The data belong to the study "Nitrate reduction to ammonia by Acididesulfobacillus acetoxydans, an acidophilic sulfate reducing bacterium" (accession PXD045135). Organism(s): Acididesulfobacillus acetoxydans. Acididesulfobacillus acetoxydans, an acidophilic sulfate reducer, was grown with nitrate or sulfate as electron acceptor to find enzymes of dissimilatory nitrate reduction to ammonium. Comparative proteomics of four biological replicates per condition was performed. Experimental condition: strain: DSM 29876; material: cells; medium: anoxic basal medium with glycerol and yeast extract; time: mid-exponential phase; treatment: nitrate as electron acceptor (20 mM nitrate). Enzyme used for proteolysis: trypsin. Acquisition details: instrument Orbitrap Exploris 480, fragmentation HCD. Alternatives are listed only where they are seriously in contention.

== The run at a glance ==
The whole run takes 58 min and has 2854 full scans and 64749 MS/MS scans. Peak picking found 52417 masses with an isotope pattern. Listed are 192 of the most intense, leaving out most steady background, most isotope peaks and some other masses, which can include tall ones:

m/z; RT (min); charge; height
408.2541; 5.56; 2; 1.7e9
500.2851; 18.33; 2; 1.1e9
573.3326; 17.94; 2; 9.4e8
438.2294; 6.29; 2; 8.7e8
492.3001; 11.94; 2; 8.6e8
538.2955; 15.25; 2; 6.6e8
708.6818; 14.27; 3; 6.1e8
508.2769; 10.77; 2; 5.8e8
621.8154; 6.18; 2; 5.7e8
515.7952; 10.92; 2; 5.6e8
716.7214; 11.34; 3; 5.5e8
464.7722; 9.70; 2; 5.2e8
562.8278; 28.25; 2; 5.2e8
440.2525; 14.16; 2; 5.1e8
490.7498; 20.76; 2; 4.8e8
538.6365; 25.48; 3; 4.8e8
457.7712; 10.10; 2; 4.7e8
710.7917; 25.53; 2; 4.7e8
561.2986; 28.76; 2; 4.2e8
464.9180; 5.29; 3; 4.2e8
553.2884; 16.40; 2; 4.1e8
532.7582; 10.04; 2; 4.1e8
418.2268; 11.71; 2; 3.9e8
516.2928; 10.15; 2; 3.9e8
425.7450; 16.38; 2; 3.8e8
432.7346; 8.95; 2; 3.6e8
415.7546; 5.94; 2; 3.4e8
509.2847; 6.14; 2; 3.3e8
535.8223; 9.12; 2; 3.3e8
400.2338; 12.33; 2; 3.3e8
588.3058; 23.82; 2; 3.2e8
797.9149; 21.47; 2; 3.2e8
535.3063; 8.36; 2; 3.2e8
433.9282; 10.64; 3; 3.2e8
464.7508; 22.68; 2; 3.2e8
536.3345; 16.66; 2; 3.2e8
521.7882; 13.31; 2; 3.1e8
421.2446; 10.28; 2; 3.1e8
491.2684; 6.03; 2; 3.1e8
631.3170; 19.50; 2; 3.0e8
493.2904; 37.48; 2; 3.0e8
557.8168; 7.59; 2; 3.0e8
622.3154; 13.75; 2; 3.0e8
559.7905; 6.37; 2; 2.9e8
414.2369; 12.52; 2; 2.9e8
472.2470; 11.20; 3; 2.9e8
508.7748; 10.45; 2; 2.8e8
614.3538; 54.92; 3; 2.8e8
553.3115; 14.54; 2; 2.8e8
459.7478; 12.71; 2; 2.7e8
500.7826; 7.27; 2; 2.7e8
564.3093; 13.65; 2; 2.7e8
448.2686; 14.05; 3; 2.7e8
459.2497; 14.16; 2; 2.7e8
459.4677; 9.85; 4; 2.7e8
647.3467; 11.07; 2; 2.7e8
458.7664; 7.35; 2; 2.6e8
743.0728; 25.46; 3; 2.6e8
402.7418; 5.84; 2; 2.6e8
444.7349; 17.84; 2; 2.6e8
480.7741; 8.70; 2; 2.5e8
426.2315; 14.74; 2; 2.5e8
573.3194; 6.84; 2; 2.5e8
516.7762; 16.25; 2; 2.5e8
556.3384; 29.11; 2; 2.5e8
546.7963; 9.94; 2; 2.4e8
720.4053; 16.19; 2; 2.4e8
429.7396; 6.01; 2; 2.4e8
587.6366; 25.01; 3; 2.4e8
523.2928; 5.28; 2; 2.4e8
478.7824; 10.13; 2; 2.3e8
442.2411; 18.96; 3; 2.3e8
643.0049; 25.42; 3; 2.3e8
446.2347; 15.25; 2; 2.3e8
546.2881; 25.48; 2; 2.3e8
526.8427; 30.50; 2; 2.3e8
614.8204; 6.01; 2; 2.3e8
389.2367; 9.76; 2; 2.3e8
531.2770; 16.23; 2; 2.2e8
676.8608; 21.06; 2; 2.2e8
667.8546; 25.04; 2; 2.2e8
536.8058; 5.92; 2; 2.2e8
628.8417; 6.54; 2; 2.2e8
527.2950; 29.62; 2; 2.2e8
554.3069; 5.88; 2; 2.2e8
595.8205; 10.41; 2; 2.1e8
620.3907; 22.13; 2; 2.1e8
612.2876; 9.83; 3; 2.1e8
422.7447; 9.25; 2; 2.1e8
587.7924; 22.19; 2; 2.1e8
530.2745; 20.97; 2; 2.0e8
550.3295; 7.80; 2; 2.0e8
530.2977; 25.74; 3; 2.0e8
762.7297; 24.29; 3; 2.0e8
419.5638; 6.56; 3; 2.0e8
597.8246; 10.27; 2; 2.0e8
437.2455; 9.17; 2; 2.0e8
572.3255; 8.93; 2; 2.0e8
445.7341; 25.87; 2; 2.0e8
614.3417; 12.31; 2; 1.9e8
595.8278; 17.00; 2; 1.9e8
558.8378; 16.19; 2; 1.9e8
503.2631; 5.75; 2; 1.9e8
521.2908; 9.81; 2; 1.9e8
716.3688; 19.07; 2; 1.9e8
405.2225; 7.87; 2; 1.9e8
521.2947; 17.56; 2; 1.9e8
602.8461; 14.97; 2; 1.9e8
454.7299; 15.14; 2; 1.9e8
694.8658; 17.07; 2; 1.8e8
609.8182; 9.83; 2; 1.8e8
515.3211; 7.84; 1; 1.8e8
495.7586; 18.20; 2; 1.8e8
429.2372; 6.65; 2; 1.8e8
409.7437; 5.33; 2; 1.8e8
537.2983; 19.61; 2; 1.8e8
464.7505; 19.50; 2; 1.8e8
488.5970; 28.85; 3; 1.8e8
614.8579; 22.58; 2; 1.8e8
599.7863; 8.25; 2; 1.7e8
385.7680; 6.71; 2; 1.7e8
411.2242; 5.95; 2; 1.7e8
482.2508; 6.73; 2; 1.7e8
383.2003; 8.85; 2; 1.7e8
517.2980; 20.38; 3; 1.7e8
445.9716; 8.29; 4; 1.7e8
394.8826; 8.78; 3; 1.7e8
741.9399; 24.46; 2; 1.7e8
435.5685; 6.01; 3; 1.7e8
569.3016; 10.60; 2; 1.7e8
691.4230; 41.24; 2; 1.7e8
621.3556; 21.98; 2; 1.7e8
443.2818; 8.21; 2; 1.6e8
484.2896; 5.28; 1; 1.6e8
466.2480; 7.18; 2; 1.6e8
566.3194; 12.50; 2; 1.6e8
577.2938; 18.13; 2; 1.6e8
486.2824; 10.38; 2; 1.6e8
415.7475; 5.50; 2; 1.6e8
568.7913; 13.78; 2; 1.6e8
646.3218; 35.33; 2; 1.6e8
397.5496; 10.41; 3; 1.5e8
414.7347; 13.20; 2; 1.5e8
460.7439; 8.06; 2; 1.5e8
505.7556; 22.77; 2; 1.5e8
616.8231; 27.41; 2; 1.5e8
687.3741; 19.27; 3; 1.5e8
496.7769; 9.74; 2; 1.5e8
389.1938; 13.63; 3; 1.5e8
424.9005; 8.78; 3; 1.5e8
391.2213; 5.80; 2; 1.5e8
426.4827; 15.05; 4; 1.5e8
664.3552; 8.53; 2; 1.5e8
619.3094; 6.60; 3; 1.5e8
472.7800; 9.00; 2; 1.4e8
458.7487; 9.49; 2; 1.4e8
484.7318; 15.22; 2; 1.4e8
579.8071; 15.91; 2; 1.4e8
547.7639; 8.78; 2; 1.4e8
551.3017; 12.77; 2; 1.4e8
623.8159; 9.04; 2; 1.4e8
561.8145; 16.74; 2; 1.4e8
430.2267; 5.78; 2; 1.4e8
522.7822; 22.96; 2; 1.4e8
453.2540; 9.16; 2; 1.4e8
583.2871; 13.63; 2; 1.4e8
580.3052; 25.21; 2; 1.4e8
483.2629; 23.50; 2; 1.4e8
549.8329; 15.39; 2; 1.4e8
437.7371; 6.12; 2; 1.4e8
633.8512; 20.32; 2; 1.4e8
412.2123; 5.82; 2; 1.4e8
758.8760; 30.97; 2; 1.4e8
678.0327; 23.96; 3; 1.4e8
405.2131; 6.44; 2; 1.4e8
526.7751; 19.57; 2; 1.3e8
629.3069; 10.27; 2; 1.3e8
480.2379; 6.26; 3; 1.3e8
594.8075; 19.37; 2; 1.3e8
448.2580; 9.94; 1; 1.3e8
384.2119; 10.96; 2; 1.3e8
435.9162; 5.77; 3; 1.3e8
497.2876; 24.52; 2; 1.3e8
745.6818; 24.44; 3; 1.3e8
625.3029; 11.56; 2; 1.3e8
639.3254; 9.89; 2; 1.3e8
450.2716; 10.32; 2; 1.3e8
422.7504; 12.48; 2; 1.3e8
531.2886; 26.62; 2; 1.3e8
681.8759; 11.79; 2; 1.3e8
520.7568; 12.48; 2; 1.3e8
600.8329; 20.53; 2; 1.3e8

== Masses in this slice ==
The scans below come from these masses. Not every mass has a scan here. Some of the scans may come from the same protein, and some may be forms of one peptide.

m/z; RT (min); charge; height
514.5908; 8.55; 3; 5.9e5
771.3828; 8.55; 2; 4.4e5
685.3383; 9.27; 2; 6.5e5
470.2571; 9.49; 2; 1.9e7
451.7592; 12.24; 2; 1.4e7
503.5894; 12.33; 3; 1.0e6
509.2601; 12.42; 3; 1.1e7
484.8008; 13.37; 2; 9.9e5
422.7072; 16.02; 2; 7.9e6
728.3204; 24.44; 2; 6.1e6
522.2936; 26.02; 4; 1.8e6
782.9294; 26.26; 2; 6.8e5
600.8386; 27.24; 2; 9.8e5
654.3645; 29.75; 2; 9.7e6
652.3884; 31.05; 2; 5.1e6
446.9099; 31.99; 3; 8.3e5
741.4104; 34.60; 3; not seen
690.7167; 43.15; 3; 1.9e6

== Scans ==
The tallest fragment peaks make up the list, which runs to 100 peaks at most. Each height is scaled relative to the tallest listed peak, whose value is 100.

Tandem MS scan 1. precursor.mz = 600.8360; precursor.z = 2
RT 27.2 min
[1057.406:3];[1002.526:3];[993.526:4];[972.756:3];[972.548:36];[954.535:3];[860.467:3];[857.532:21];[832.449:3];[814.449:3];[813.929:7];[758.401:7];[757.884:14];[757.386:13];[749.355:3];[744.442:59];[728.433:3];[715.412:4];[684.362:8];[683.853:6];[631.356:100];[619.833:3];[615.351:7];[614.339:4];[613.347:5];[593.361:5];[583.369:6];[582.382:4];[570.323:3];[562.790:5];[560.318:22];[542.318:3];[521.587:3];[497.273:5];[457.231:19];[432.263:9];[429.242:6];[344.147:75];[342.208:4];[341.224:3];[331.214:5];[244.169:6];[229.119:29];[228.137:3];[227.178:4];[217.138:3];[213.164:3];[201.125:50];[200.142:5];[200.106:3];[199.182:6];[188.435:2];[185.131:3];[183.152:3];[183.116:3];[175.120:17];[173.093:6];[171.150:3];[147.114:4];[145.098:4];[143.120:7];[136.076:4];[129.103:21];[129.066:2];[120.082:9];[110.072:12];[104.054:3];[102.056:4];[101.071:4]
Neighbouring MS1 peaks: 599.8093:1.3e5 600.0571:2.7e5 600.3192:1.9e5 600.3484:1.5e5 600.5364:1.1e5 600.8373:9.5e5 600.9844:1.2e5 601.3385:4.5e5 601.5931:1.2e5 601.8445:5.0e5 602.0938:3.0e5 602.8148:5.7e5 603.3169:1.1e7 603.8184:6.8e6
Match: DLDLIAQTGVR 99%
Protein: Selenate reductase, YgfK subunit (DEACI_0297, A0A8S0Y4I8)
Peak annotations:
631.356	y6
344.147	b3
744.442	y7
201.125	a2
972.548	y9
229.119	b2
560.318	y5
857.532	y8
457.231	b4
175.120	y1
432.263	y4
199.182	int(LI-CO)
331.214	y3
613.347	y6-H2O
101.071	imm Q
614.339	y6-NH3
227.178	int(LI)
342.208	int(LDL)
570.323	b5
542.318	y5-H2O
200.106	int(AQ)
954.535	y9-H2O
185.131	int(IA)

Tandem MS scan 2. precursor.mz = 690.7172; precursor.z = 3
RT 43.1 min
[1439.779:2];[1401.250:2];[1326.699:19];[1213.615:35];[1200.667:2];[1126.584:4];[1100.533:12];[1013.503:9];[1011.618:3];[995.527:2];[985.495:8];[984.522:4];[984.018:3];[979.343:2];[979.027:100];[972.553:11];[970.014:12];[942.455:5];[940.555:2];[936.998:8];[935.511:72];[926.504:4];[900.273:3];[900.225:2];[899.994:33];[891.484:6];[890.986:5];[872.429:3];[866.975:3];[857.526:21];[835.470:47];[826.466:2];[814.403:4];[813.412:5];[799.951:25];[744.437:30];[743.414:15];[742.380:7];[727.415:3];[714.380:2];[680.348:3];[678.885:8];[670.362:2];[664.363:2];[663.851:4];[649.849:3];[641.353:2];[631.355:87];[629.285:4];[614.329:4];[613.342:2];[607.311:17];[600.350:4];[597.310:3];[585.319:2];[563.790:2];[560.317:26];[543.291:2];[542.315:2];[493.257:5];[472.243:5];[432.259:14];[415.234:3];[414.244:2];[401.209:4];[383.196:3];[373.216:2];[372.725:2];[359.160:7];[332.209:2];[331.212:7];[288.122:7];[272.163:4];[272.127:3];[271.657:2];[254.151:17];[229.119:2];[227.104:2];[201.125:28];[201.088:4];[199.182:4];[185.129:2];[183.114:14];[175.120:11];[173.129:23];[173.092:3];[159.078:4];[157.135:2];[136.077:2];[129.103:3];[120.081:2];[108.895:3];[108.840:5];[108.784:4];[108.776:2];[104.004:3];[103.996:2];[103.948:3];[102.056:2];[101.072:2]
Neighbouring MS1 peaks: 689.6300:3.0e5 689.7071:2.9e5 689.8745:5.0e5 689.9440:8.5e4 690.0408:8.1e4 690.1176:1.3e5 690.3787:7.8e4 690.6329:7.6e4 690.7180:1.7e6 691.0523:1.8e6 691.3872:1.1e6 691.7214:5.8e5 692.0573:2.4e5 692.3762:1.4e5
Relative to scan 1, the neutral mass is about 869.47 Da heavier. Recurring here: that scan's y1, y3, y4, y5, y6, y7, y8 and y9. Moved by the same mass: that scan's b3 to 1213.615 (b11 here), b4 to 1326.699 (b12 here), b5 to 1439.779 (b13 here).
Match: ISAEAIERDLDLIAQTGVR 99%
Protein: Selenate reductase, YgfK subunit (DEACI_0297, A0A8S0Y4I8)
Peak annotations:
979.027	y18++
631.355	y6
935.511	y17++
835.470	y15++
1213.615	b11
899.994	y16++
744.437	y7
201.125	b2
560.317	y5
799.951	y14++
173.129	a2
857.526	y8
1326.699	b12
607.311	b11++
254.151	b3-H2O
743.414	y13++
432.259	y4
183.114	b2-H2O
970.014	y18-H2O++
175.120	y1
972.553	y9
678.885	y12++
985.495	b9
359.160	int(SAEA)
331.212	y3
288.122	int(SAE)
891.484	y16-NH3++
890.986	y16-H2O++
472.243	b5
493.257	b9++
926.504	y17-H2O++
272.163	b3
159.078	int(SA)
663.851	b12++
201.088	int(AE)
401.209	b4
614.329	y6-NH3
272.127	int(AEA)
173.092	int(AE-CO)
727.415	y7-NH3
383.196	b4-H2O
415.234	y4-NH3
613.342	y6-H2O
1200.667	y11
543.291	y5-NH3
414.244	y4-H2O
229.119	int(DL)
372.725	y7++
157.135	int(AI-CO)
1439.779	b13
102.056	imm E
826.466	y15-H2O++
714.380	b7
185.129	int(AI)
271.657	y5-H2O++
101.072	imm Q

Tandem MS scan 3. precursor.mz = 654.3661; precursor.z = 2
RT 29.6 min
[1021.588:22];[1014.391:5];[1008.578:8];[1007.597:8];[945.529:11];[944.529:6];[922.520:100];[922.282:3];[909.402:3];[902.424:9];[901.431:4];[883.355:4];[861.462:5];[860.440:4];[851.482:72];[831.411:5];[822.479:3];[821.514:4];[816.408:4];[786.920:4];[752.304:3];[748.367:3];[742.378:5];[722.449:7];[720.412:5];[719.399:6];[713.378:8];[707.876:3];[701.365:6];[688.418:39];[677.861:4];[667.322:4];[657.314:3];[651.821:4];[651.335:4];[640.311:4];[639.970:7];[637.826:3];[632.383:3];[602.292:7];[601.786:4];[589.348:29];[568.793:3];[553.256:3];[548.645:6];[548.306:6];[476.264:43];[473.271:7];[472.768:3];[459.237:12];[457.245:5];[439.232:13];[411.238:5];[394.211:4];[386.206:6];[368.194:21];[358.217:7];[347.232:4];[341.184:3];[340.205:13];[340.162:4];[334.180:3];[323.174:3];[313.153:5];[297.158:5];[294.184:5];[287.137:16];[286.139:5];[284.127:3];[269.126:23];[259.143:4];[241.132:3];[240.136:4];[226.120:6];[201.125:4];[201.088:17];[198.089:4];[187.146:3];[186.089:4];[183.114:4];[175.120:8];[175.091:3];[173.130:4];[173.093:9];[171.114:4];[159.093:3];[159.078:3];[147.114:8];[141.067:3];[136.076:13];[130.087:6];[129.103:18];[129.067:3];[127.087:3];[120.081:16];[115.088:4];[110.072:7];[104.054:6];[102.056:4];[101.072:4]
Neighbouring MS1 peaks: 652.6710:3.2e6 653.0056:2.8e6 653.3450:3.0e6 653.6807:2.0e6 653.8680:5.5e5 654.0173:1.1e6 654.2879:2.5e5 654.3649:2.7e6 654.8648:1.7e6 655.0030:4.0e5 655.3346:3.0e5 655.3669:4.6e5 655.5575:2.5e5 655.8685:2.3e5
Match: AGGTVAYVIPGFR 99%
Protein: Selenate reductase, YgfK subunit (DEACI_0297, A0A8S0Y4I8)
Peak annotations:
922.520	y8
851.482	y7
476.264	y4
688.418	y6
589.348	y5
269.126	b4-H2O
1021.588	y9
368.194	b5-H2O
120.081	imm F
287.137	b4
439.232	b6-H2O
136.076	imm Y
459.237	y4-NH3
175.120	y1
602.292	b7-H2O
701.365	b8-H2O
386.206	b5
457.245	b6
173.130	int(TV-CO)
201.125	int(TV)
186.089	b3
101.072	a2
183.114	int(TV-H2O)
259.143	a4
171.114	int(VA)
129.067	b2
159.078	int(GT)
334.180	int(VAY)
141.067	int(GT-H2O)

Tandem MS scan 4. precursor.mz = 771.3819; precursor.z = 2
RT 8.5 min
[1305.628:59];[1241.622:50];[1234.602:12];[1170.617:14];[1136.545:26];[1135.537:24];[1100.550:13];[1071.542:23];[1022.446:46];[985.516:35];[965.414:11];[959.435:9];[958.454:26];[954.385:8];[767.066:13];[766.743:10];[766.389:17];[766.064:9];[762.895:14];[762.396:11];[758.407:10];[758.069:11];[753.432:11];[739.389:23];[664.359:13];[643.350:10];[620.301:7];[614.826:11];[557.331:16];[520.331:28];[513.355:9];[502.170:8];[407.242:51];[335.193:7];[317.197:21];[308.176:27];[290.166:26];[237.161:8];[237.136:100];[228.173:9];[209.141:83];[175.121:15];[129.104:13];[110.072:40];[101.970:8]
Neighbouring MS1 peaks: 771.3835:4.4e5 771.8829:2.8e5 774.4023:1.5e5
Match: HVAVIGGGNSAM[Oxidation]DAAR 90%
Protein: Selenate reductase, YgfK subunit (DEACI_0297, A0A8S0Y4I8)
Peak annotations:
237.136	b2
209.141	a2
1305.628	y14
407.242	b4
1022.446	y11
110.072	imm H
520.331	b5
308.176	b3
290.166	b3-H2O
1136.545	y12 iso1
1135.537	y12
739.389	precursor-CH4SO++
317.197	y3
175.121	y1
1234.602	y13
965.414	y10

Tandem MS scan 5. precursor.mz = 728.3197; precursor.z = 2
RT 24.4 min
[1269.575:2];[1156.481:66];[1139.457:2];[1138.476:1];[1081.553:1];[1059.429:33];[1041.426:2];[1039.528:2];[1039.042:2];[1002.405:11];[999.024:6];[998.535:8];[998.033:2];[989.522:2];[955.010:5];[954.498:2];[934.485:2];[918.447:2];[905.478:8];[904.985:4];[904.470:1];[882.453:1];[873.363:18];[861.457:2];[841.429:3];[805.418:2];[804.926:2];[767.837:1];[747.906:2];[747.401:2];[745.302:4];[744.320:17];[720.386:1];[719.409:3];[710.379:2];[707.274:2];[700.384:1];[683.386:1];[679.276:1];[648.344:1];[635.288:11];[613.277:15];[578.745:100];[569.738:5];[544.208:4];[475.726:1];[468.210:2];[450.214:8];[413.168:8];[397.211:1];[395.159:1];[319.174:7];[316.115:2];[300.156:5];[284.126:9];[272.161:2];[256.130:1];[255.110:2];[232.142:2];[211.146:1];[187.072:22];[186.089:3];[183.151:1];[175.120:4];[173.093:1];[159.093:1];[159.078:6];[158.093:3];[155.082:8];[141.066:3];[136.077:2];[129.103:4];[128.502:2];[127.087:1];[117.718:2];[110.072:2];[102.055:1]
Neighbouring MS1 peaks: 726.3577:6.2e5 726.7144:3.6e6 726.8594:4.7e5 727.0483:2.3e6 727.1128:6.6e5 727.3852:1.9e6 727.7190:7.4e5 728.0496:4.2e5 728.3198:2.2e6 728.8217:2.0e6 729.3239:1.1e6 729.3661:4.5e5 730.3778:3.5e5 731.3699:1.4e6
Match: GELPGEEMYMSGR 99%
Protein: Selenate reductase, YgfK subunit (DEACI_0297, A0A8S0Y4I8)
Peak annotations:
578.745	y10++
1156.481	y10
1059.429	y9
187.072	b2
873.363	y7
744.320	y6
613.277	y5
1002.405	y8
635.288	y11++
284.126	int(PGE)
450.214	y4
413.168	int(PGEE)
155.082	int(PG)
319.174	y3
159.078	a2
300.156	b3
569.738	y10-H2O++
544.208	int(PGEEM)
175.120	y1
158.093	y1-NH3
707.274	int(PGEEMY)
232.142	y2
1139.457	y10-NH3
1269.575	y11
1041.426	y9-H2O
136.077	imm Y
316.115	int(GEE)
272.161	a3
127.087	int(PG-CO)
183.151	int(LP-CO)
1138.476	y10-H2O
102.055	imm E
397.211	b4
211.146	int(LP)

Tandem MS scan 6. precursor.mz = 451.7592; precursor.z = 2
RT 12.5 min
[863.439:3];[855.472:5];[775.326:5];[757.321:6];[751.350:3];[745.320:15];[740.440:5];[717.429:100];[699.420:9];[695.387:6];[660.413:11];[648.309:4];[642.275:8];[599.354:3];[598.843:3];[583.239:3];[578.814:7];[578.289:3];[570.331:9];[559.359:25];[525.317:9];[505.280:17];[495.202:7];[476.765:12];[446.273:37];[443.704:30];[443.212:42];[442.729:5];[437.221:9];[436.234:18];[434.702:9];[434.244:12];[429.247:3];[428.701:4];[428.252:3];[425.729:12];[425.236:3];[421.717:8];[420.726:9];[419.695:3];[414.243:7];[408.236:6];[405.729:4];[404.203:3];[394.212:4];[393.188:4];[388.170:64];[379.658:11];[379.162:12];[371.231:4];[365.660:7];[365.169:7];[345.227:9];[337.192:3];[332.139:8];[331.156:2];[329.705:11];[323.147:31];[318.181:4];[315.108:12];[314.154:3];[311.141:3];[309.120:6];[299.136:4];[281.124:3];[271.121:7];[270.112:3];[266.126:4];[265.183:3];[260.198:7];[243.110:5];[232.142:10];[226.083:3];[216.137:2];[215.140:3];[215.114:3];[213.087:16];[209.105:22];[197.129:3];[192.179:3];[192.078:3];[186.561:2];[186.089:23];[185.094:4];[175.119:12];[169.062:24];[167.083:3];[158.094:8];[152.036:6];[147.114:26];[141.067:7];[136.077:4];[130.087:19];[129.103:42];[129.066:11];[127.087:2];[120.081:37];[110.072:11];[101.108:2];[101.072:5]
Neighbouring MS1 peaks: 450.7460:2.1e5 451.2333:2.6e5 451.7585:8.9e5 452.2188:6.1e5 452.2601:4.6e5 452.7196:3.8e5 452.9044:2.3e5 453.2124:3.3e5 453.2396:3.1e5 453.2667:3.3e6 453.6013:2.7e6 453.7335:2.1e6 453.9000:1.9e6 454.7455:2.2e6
Match: GQGTLTLGR 99%
Protein: Selenate reductase, YgfK subunit (DEACI_0297, A0A8S0Y4I8)
Peak annotations:
717.429	y7
446.273	y4
559.359	y5
169.062	b2-NH3
186.089	b2
175.119	y1
660.413	y6
232.142	y2
345.227	y3
699.420	y7-H2O
158.094	a2
414.243	y8-H2O++
101.072	imm Q
243.110	b3
215.114	a3
429.247	y4-NH3
226.083	b3-NH3
Probably co-isolated: AHNIPDFGPDSKHQIK, charge 4, m/z 451.74; its peaks: y1 147.114, b2 209.105, y2 260.198, b3 323.147, b4 436.234, y4 525.317, b6 648.309, y6 740.440, y7 855.472

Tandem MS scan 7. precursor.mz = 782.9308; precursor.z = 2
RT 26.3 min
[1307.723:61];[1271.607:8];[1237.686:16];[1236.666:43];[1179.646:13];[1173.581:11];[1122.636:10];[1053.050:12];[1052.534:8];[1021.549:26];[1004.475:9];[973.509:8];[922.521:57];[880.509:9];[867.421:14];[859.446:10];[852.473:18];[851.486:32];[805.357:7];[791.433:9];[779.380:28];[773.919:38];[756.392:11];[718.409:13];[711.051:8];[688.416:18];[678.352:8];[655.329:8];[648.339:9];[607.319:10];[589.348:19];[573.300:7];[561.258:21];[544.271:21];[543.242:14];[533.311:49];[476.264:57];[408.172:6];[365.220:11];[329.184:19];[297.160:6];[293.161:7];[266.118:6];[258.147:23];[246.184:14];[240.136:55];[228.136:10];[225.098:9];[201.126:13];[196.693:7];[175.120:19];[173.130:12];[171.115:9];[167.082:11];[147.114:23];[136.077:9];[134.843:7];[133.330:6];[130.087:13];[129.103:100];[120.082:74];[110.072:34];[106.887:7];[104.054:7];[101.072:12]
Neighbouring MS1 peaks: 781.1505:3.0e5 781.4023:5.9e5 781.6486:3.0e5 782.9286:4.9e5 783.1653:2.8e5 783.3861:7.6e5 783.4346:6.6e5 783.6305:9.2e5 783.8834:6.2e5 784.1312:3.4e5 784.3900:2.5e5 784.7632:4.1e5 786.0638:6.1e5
Relative to scan 3, the neutral mass is about 257.13 Da heavier. The peaks in common include that scan's y1, y4, y5, y6, y7 and y8. Moved by the same mass: scan 3's b4 to 544.271 (b6 here).
Match: EKAGGTVAYVIPGFR 99%
Protein: Selenate reductase, YgfK subunit (DEACI_0297, A0A8S0Y4I8)
Peak annotations:
120.082	imm F
1307.723	y13
922.521	y8
476.264	y4
240.136	b2-H2O
1236.666	y12
773.919	precursor-H2O++
851.486	y7
258.147	b2
544.271	b6
329.184	b3
589.348	y5
175.120	y1
688.416	y6
201.126	int(TV)
1179.646	y11
718.409	y14++
173.130	int(TV-CO)
1122.636	y10
859.446	b9-H2O
171.115	int(VA)
136.077	imm Y
Probably co-isolated: EKSTDPGSKDKGGELGFFTQNQMDPAFAK, charge 4, m/z 783.38; its peaks: y1 147.114, y3 365.220, y5 533.311, b5 561.258, y6 648.339, y7 779.380, b11 1173.581

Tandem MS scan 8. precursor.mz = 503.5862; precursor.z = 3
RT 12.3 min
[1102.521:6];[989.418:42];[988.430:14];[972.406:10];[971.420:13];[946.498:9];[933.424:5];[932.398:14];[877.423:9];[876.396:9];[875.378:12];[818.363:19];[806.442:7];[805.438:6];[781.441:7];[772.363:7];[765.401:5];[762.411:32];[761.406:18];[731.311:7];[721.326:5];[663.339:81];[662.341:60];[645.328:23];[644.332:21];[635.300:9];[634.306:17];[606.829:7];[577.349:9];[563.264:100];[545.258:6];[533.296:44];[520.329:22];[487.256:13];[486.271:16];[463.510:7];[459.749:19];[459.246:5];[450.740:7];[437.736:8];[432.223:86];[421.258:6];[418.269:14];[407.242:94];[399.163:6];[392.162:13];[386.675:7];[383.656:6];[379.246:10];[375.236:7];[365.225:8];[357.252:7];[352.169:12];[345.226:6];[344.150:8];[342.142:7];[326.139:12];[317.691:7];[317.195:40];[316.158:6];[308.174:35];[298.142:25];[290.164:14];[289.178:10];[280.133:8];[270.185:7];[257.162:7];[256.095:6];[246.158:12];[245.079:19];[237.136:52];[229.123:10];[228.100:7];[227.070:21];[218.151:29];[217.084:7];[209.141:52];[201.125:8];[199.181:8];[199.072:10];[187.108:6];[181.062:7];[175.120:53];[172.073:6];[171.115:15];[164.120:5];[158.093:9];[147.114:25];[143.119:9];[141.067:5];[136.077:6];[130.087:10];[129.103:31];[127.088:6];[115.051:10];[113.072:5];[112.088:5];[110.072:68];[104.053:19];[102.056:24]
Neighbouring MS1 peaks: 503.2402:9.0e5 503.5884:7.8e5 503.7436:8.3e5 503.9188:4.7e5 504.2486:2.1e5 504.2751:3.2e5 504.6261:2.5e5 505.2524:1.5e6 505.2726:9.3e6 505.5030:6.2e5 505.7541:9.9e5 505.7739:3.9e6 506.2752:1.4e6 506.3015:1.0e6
Compared with scan 4, the neutral mass is about 33.01 Da lighter. Recurring here: that scan's b2, b3, b4, b5, y1 and y3. Shifted by that mass: that scan's y10 to 932.398, y11 to 989.418.
Match: HVAVIGGGN[Ammonia-loss]SAMDAAR 70%
Protein: Selenate reductase, YgfK subunit (DEACI_0297, A0A8S0Y4I8), if the peptide is right
Peak annotations:
563.264	y5
407.242	b4
432.223	y4
110.072	imm H
175.120	y1
209.141	a2
237.136	b2
989.418	y11
317.195	y3
308.174	b3
520.329	b5
104.053	imm M
818.363	y8
634.306	y6
171.115	int(VA)
290.164	b3-H2O
932.398	y10
971.420	y11-H2O
875.378	y9
352.169	y7-H2O++
246.158	y2
289.178	b6++
379.246	a4
115.051	int(GG)
158.093	y1-NH3
143.119	int(VA-CO)
577.349	b6
270.185	int(VAV)
317.691	b7++
545.258	y5-H2O
172.073	int(GGG)
256.095	int(N[Ammonia-loss]SA)
112.088	imm R-NH3
721.326	y7

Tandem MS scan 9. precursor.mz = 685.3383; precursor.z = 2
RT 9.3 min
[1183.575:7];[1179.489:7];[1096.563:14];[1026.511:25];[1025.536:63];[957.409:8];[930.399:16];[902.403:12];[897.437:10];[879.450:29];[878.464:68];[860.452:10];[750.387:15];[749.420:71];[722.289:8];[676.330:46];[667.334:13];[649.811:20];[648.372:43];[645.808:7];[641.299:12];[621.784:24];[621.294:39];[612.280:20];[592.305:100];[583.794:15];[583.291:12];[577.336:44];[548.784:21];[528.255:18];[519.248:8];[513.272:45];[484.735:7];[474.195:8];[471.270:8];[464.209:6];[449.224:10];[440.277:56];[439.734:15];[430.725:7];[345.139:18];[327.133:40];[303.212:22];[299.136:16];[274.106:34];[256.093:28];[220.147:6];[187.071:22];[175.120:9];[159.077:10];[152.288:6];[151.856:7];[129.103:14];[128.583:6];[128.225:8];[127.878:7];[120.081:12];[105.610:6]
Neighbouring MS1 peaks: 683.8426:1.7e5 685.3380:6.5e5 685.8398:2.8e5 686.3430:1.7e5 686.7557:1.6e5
Match: ADSAFETAHHRK 99%
Protein: Selenate reductase, YgfK subunit (DEACI_0297, A0A8S0Y4I8)
Peak annotations:
592.305	y10++
749.420	y6
878.464	y7
1025.536	y8
440.277	y3
676.330	precursor-H2O++
513.272	y8++
577.336	y4
648.372	y5
327.133	b4-H2O
274.106	b3
256.093	b3-H2O
303.212	y2
187.071	b2
548.784	y9++
612.280	b11++
649.811	y11++
345.139	b4
930.399	b9
583.794	y10-NH3++
439.734	y7++
1096.563	y9
129.103	y1-H2O
641.299	y11-NH3++
120.081	imm F
583.291	y10-H2O++
902.403	a9
860.452	y7-H2O
159.077	a2
722.289	b7
474.195	b5-H2O
1183.575	y10
430.725	y7-H2O++

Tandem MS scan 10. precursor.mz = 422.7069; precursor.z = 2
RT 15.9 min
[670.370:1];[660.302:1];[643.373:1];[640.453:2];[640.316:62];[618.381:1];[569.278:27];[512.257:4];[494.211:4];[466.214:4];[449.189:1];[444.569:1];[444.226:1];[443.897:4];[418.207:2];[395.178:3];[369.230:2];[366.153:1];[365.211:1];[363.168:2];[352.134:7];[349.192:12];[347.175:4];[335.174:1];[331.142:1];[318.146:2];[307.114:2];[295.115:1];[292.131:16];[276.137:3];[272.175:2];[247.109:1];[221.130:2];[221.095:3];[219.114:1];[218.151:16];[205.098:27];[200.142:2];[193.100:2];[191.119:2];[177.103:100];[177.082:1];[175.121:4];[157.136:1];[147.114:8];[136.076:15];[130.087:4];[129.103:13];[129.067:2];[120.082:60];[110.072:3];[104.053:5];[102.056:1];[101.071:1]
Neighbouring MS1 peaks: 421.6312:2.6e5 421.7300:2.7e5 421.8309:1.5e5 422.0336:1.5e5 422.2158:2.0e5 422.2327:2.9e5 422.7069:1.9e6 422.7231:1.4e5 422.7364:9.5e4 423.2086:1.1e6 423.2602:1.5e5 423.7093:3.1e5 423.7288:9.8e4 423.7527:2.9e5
Match: GFAGYMAK 99%
Protein: Selenate reductase, YgfK subunit (DEACI_0297, A0A8S0Y4I8)
Peak annotations:
177.103	a2
640.316	y6
120.082	imm F
205.098	b2
569.278	y5
218.151	y2
292.131	int(AGY)
136.076	imm Y
129.103	y1-H2O
349.192	y3
147.114	y1
352.134	int(GYM)
104.053	imm M
130.087	y1-NH3
512.257	y4
221.095	int(GY)
276.137	b3
200.142	y2-H2O
191.119	int(FA-CO)
129.067	int(AG)
193.100	int(GY-CO)
219.114	int(FA)
101.071	int(AG-CO)
295.115	int(YM)
366.153	int(YMA)

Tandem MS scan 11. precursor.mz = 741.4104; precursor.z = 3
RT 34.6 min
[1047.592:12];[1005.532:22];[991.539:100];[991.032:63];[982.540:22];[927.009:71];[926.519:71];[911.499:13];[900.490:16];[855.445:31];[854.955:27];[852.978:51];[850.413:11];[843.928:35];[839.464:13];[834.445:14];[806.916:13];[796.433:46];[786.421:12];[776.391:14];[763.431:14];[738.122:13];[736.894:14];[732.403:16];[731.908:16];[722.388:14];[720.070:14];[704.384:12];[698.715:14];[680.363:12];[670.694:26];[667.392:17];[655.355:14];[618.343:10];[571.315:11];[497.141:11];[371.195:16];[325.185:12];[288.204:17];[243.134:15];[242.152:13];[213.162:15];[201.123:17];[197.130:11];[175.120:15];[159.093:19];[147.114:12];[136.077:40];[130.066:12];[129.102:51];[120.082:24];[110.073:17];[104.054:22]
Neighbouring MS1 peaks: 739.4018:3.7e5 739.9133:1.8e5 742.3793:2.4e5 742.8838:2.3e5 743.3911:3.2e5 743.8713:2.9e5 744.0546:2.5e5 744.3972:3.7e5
Match: GAIEFLEEFKRGQGTLTLGR 90%
Protein: Selenate reductase, YgfK subunit (DEACI_0297, A0A8S0Y4I8)
Peak annotations:
991.539	y17++ iso1
926.519	y16++
991.032	y17++
852.978	y15++
796.433	y14++
120.082	imm F
667.392	y12++
371.195	b4
731.908	y13++
175.120	y1
698.715	y18+++
242.152	b3
680.363	b12-H2O++

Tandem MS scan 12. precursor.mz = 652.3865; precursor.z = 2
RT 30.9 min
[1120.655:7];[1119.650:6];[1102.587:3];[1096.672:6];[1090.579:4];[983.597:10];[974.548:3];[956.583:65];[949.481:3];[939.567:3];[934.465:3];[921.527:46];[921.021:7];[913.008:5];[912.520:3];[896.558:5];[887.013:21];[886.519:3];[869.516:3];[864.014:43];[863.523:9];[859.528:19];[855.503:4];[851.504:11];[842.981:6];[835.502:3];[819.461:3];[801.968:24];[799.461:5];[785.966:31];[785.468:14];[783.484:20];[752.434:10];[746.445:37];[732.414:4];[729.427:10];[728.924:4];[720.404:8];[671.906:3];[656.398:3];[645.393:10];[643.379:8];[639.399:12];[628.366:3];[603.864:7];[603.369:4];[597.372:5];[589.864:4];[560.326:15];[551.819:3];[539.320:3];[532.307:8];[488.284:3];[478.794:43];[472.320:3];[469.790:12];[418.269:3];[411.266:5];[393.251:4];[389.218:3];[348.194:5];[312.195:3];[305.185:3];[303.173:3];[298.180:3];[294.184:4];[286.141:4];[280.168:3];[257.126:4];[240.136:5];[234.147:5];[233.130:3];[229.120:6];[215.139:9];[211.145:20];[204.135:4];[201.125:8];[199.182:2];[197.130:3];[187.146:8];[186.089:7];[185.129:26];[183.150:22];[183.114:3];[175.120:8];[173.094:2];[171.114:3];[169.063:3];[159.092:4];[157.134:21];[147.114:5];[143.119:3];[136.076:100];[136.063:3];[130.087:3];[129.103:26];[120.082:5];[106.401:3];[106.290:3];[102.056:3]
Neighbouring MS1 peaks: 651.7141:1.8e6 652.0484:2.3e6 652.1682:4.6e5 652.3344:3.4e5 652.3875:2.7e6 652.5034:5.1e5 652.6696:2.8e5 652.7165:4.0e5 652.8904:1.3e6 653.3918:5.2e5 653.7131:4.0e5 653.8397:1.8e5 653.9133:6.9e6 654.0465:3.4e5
Match: ALYPLTINLASK 99%
Protein: Selenate reductase, YgfK subunit (DEACI_0297, A0A8S0Y4I8)
Peak annotations:
136.076	imm Y
956.583	y9
478.794	y9++
746.445	y7
129.103	y1-H2O
185.129	b2
183.150	int(PL-CO)
157.134	a2
211.145	int(PL)
859.528	y8
560.326	y10++
469.790	y9-H2O++
729.427	y7-NH3
645.393	y6
215.139	int(LT)
643.379	precursor-H2O++
532.307	y5
187.146	int(LT-CO)
1120.655	y10 iso1
1119.650	y10
147.114	y1
234.147	y2
348.194	b3
294.184	int(PLT-H2O)
197.130	int(LT-H2O)
312.195	int(PLT)
539.320	int(PLTIN)
886.519	b8
130.087	y1-NH3
939.567	y9-NH3
305.185	y3
418.269	y4
551.819	y10-NH3++
628.366	y6-NH3

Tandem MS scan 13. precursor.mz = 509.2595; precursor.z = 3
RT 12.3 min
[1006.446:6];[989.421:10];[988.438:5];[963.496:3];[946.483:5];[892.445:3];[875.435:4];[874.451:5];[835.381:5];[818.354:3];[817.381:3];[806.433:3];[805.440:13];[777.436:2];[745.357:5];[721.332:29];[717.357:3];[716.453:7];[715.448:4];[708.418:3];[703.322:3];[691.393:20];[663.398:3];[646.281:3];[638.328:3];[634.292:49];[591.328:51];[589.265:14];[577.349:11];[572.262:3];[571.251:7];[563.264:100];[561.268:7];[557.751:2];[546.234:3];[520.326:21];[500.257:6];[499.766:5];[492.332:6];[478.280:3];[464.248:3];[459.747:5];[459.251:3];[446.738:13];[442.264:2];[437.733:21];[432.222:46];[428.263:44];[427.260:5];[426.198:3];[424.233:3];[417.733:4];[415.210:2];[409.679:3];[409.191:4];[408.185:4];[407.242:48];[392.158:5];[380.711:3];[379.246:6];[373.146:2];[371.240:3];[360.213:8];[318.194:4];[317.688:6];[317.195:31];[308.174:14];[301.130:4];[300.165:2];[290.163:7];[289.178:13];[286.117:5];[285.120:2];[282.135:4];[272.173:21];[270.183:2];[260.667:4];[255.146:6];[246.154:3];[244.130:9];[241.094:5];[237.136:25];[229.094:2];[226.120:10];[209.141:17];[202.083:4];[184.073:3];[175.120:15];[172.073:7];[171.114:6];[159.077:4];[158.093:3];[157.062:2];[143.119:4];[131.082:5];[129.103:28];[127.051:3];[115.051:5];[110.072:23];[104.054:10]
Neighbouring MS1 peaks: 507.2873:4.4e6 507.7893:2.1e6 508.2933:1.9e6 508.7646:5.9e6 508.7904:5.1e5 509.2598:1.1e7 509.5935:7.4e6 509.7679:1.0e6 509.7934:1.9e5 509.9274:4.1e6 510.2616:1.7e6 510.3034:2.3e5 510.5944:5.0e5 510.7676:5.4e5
Against scan 4, this peptide measures about 15.99 Da lighter. Shared peaks include that scan's b2, b3, b4, b5, y1 and y3. Shifted by that mass: scan 4's y11 to 1006.446.
Match: HVAVIGGGNSAMDAAR 99%
Protein: Selenate reductase, YgfK subunit (DEACI_0297, A0A8S0Y4I8)
Peak annotations:
563.264	y5
407.242	b4
432.222	y4
317.195	y3
721.332	y7
237.136	b2
110.072	imm H
437.733	b10-H2O++
520.326	b5
691.393	b8
209.141	a2
175.120	y1
308.174	b3
805.440	b9
289.178	b6++
446.738	b10++
577.349	b6
989.421	y11-NH3
104.054	imm M
172.073	int(GN)
290.163	b3-H2O
171.114	int(VA)
379.246	a4
1006.446	y11
492.332	a5
317.688	b7++
286.117	int(GGGN)
131.082	int(SA-CO)
835.381	y8
115.051	int(GG)
874.451	b10-H2O
988.438	y11-H2O
946.483	b11-NH3
409.191	y8-H2O++
282.135	y5++
875.435	b10-NH3
143.119	int(VA-CO)
260.667	b5++
202.083	int(NS)
159.077	int(SA)
663.398	a8
184.073	int(NS-H2O)
818.354	y8-NH3
409.679	y8-NH3++
703.322	y7-H2O
546.234	y5-NH3
158.093	y1-NH3
229.094	int(GGN)
270.183	int(VAV)
300.165	y3-NH3
777.436	a9

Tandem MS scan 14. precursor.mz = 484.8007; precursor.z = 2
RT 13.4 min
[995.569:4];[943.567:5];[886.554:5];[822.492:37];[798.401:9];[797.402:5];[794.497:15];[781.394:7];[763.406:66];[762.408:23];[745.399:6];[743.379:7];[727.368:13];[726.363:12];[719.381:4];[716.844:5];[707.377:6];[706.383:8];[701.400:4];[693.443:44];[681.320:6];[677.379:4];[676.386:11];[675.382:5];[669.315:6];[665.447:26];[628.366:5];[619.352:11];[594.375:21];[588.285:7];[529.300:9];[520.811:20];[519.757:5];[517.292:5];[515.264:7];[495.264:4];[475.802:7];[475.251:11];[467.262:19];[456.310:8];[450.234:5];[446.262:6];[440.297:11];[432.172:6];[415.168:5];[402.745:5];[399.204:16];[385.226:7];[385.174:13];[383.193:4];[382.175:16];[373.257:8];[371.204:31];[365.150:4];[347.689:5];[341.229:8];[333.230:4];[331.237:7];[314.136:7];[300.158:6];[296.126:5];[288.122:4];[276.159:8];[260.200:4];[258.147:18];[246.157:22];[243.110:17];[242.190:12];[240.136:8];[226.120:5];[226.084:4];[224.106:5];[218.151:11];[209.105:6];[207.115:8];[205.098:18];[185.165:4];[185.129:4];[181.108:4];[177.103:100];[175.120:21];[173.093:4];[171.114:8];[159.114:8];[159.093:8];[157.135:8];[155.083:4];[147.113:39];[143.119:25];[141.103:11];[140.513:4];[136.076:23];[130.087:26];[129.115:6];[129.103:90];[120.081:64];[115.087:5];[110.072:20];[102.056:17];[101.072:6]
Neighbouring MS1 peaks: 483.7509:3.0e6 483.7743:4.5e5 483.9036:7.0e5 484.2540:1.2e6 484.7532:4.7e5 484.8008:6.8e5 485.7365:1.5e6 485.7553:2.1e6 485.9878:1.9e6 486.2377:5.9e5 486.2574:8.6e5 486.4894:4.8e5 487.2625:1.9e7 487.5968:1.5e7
Match: ALRVPGVEK 99%
Protein: Selenate reductase, YgfK subunit (DEACI_0297, A0A8S0Y4I8)
Peak annotations:
129.103	y1-H2O
693.443	b7
147.113	y1
822.492	b8
130.087	y1-NH3
665.447	a7
594.375	b6
258.147	y2-H2O
102.056	imm E
440.297	b4
529.300	y5
157.135	a2
276.159	y2
341.229	b3
129.115	imm R
402.745	b8-H2O++
628.366	y6
185.129	b2

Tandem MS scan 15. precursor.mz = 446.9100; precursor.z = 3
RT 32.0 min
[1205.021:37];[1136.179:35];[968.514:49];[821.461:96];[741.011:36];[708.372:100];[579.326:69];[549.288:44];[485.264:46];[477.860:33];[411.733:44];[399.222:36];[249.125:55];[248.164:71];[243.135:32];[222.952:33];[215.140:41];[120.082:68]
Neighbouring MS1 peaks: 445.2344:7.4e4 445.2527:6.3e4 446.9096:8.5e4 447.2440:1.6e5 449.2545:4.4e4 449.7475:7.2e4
Match: GAIEFLEEFKR 99%
Protein: Selenate reductase, YgfK subunit (DEACI_0297, A0A8S0Y4I8)
Peak annotations:
708.372	y5
821.461	y6
579.326	y4
120.082	imm F
968.514	y7
549.288	y8++
215.140	int(IE-CO)
243.135	int(IE)

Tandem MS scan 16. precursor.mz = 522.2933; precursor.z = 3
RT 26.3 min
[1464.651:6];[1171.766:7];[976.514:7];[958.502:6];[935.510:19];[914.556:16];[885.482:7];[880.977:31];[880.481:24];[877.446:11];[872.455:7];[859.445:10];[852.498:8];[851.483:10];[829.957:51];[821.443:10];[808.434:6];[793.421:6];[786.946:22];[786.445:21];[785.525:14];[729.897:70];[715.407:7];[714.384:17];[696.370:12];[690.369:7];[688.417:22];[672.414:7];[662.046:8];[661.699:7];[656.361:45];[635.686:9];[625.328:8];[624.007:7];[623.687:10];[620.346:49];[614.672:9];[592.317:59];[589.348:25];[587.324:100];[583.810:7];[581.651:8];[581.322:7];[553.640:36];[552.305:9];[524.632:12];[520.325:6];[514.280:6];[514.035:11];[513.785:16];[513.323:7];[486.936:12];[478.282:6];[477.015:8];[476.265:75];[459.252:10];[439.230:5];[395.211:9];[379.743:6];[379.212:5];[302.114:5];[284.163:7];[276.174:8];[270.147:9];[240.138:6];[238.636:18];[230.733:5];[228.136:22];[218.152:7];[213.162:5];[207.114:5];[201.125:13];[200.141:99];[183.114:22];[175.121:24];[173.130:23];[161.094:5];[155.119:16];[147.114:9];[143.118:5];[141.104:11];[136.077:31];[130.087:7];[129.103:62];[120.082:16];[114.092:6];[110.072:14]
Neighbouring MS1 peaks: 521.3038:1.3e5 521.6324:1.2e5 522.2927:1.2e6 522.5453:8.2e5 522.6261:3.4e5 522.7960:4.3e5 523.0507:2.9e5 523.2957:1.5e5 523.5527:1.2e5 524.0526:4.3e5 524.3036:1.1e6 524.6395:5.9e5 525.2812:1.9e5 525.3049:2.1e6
Same neutral mass as scan 7, at another charge and at about the same time. Recurring here: that scan's y1, y4, y5, y6 and y7.
Match: EKAGGTVAYVIPGFR 90%
Protein: Selenate reductase, YgfK subunit (DEACI_0297, A0A8S0Y4I8)
Peak annotations:
476.265	y4
136.077	imm Y
589.348	y5
175.121	y1
688.417	y6
238.636	y4++
714.384	b8
120.082	imm F
696.370	b8-H2O
877.446	b9
859.445	b9-H2O
851.483	y7
625.328	b7-H2O
976.514	b10
581.322	y11-H2O++
958.502	b10-H2O
240.138	b2-H2O
379.212	y3
439.230	b9++

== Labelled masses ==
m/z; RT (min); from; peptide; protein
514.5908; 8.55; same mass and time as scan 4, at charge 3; HVAVIGGGNSAM[Oxidation]DAAR; Selenate reductase, YgfK subunit (A0A8S0Y4I8)
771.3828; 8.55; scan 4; HVAVIGGGNSAM[Oxidation]DAAR; Selenate reductase, YgfK subunit (A0A8S0Y4I8)
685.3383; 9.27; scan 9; ADSAFETAHHRK; Selenate reductase, YgfK subunit (A0A8S0Y4I8)
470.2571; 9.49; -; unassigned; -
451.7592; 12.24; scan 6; GQGTLTLGR; Selenate reductase, YgfK subunit (A0A8S0Y4I8)
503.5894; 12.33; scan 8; HVAVIGGGN[Ammonia-loss]SAMDAAR (uncertain); Selenate reductase, YgfK subunit (A0A8S0Y4I8), if the peptide is right
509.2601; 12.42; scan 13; HVAVIGGGNSAMDAAR; Selenate reductase, YgfK subunit (A0A8S0Y4I8)
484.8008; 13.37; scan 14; ALRVPGVEK; Selenate reductase, YgfK subunit (A0A8S0Y4I8)
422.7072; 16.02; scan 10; GFAGYMAK; Selenate reductase, YgfK subunit (A0A8S0Y4I8)
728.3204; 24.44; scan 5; GELPGEEMYMSGR; Selenate reductase, YgfK subunit (A0A8S0Y4I8)
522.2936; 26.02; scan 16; EKAGGTVAYVIPGFR; Selenate reductase, YgfK subunit (A0A8S0Y4I8)
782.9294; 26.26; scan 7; EKAGGTVAYVIPGFR; Selenate reductase, YgfK subunit (A0A8S0Y4I8)
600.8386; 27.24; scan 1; DLDLIAQTGVR; Selenate reductase, YgfK subunit (A0A8S0Y4I8)
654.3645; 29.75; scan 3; AGGTVAYVIPGFR; Selenate reductase, YgfK subunit (A0A8S0Y4I8)
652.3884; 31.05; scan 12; ALYPLTINLASK; Selenate reductase, YgfK subunit (A0A8S0Y4I8)
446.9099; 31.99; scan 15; GAIEFLEEFKR; Selenate reductase, YgfK subunit (A0A8S0Y4I8)
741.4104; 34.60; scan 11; GAIEFLEEFKRGQGTLTLGR; Selenate reductase, YgfK subunit (A0A8S0Y4I8)
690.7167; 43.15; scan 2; ISAEAIERDLDLIAQTGVR; Selenate reductase, YgfK subunit (A0A8S0Y4I8)

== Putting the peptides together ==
- Scans 1, 2, 3, 4, 5, 6, 7, 9, 10, 11, 12, 13, 14, 15 and 16: 13 peptides of Selenate reductase, YgfK subunit (DEACI_0297, A0A8S0Y4I8). These scans cover residues 316-340, 416-427, 525-532, 590-623, 668-703 and 705-713 of its 1058 residues. Scan 8 may belong here too.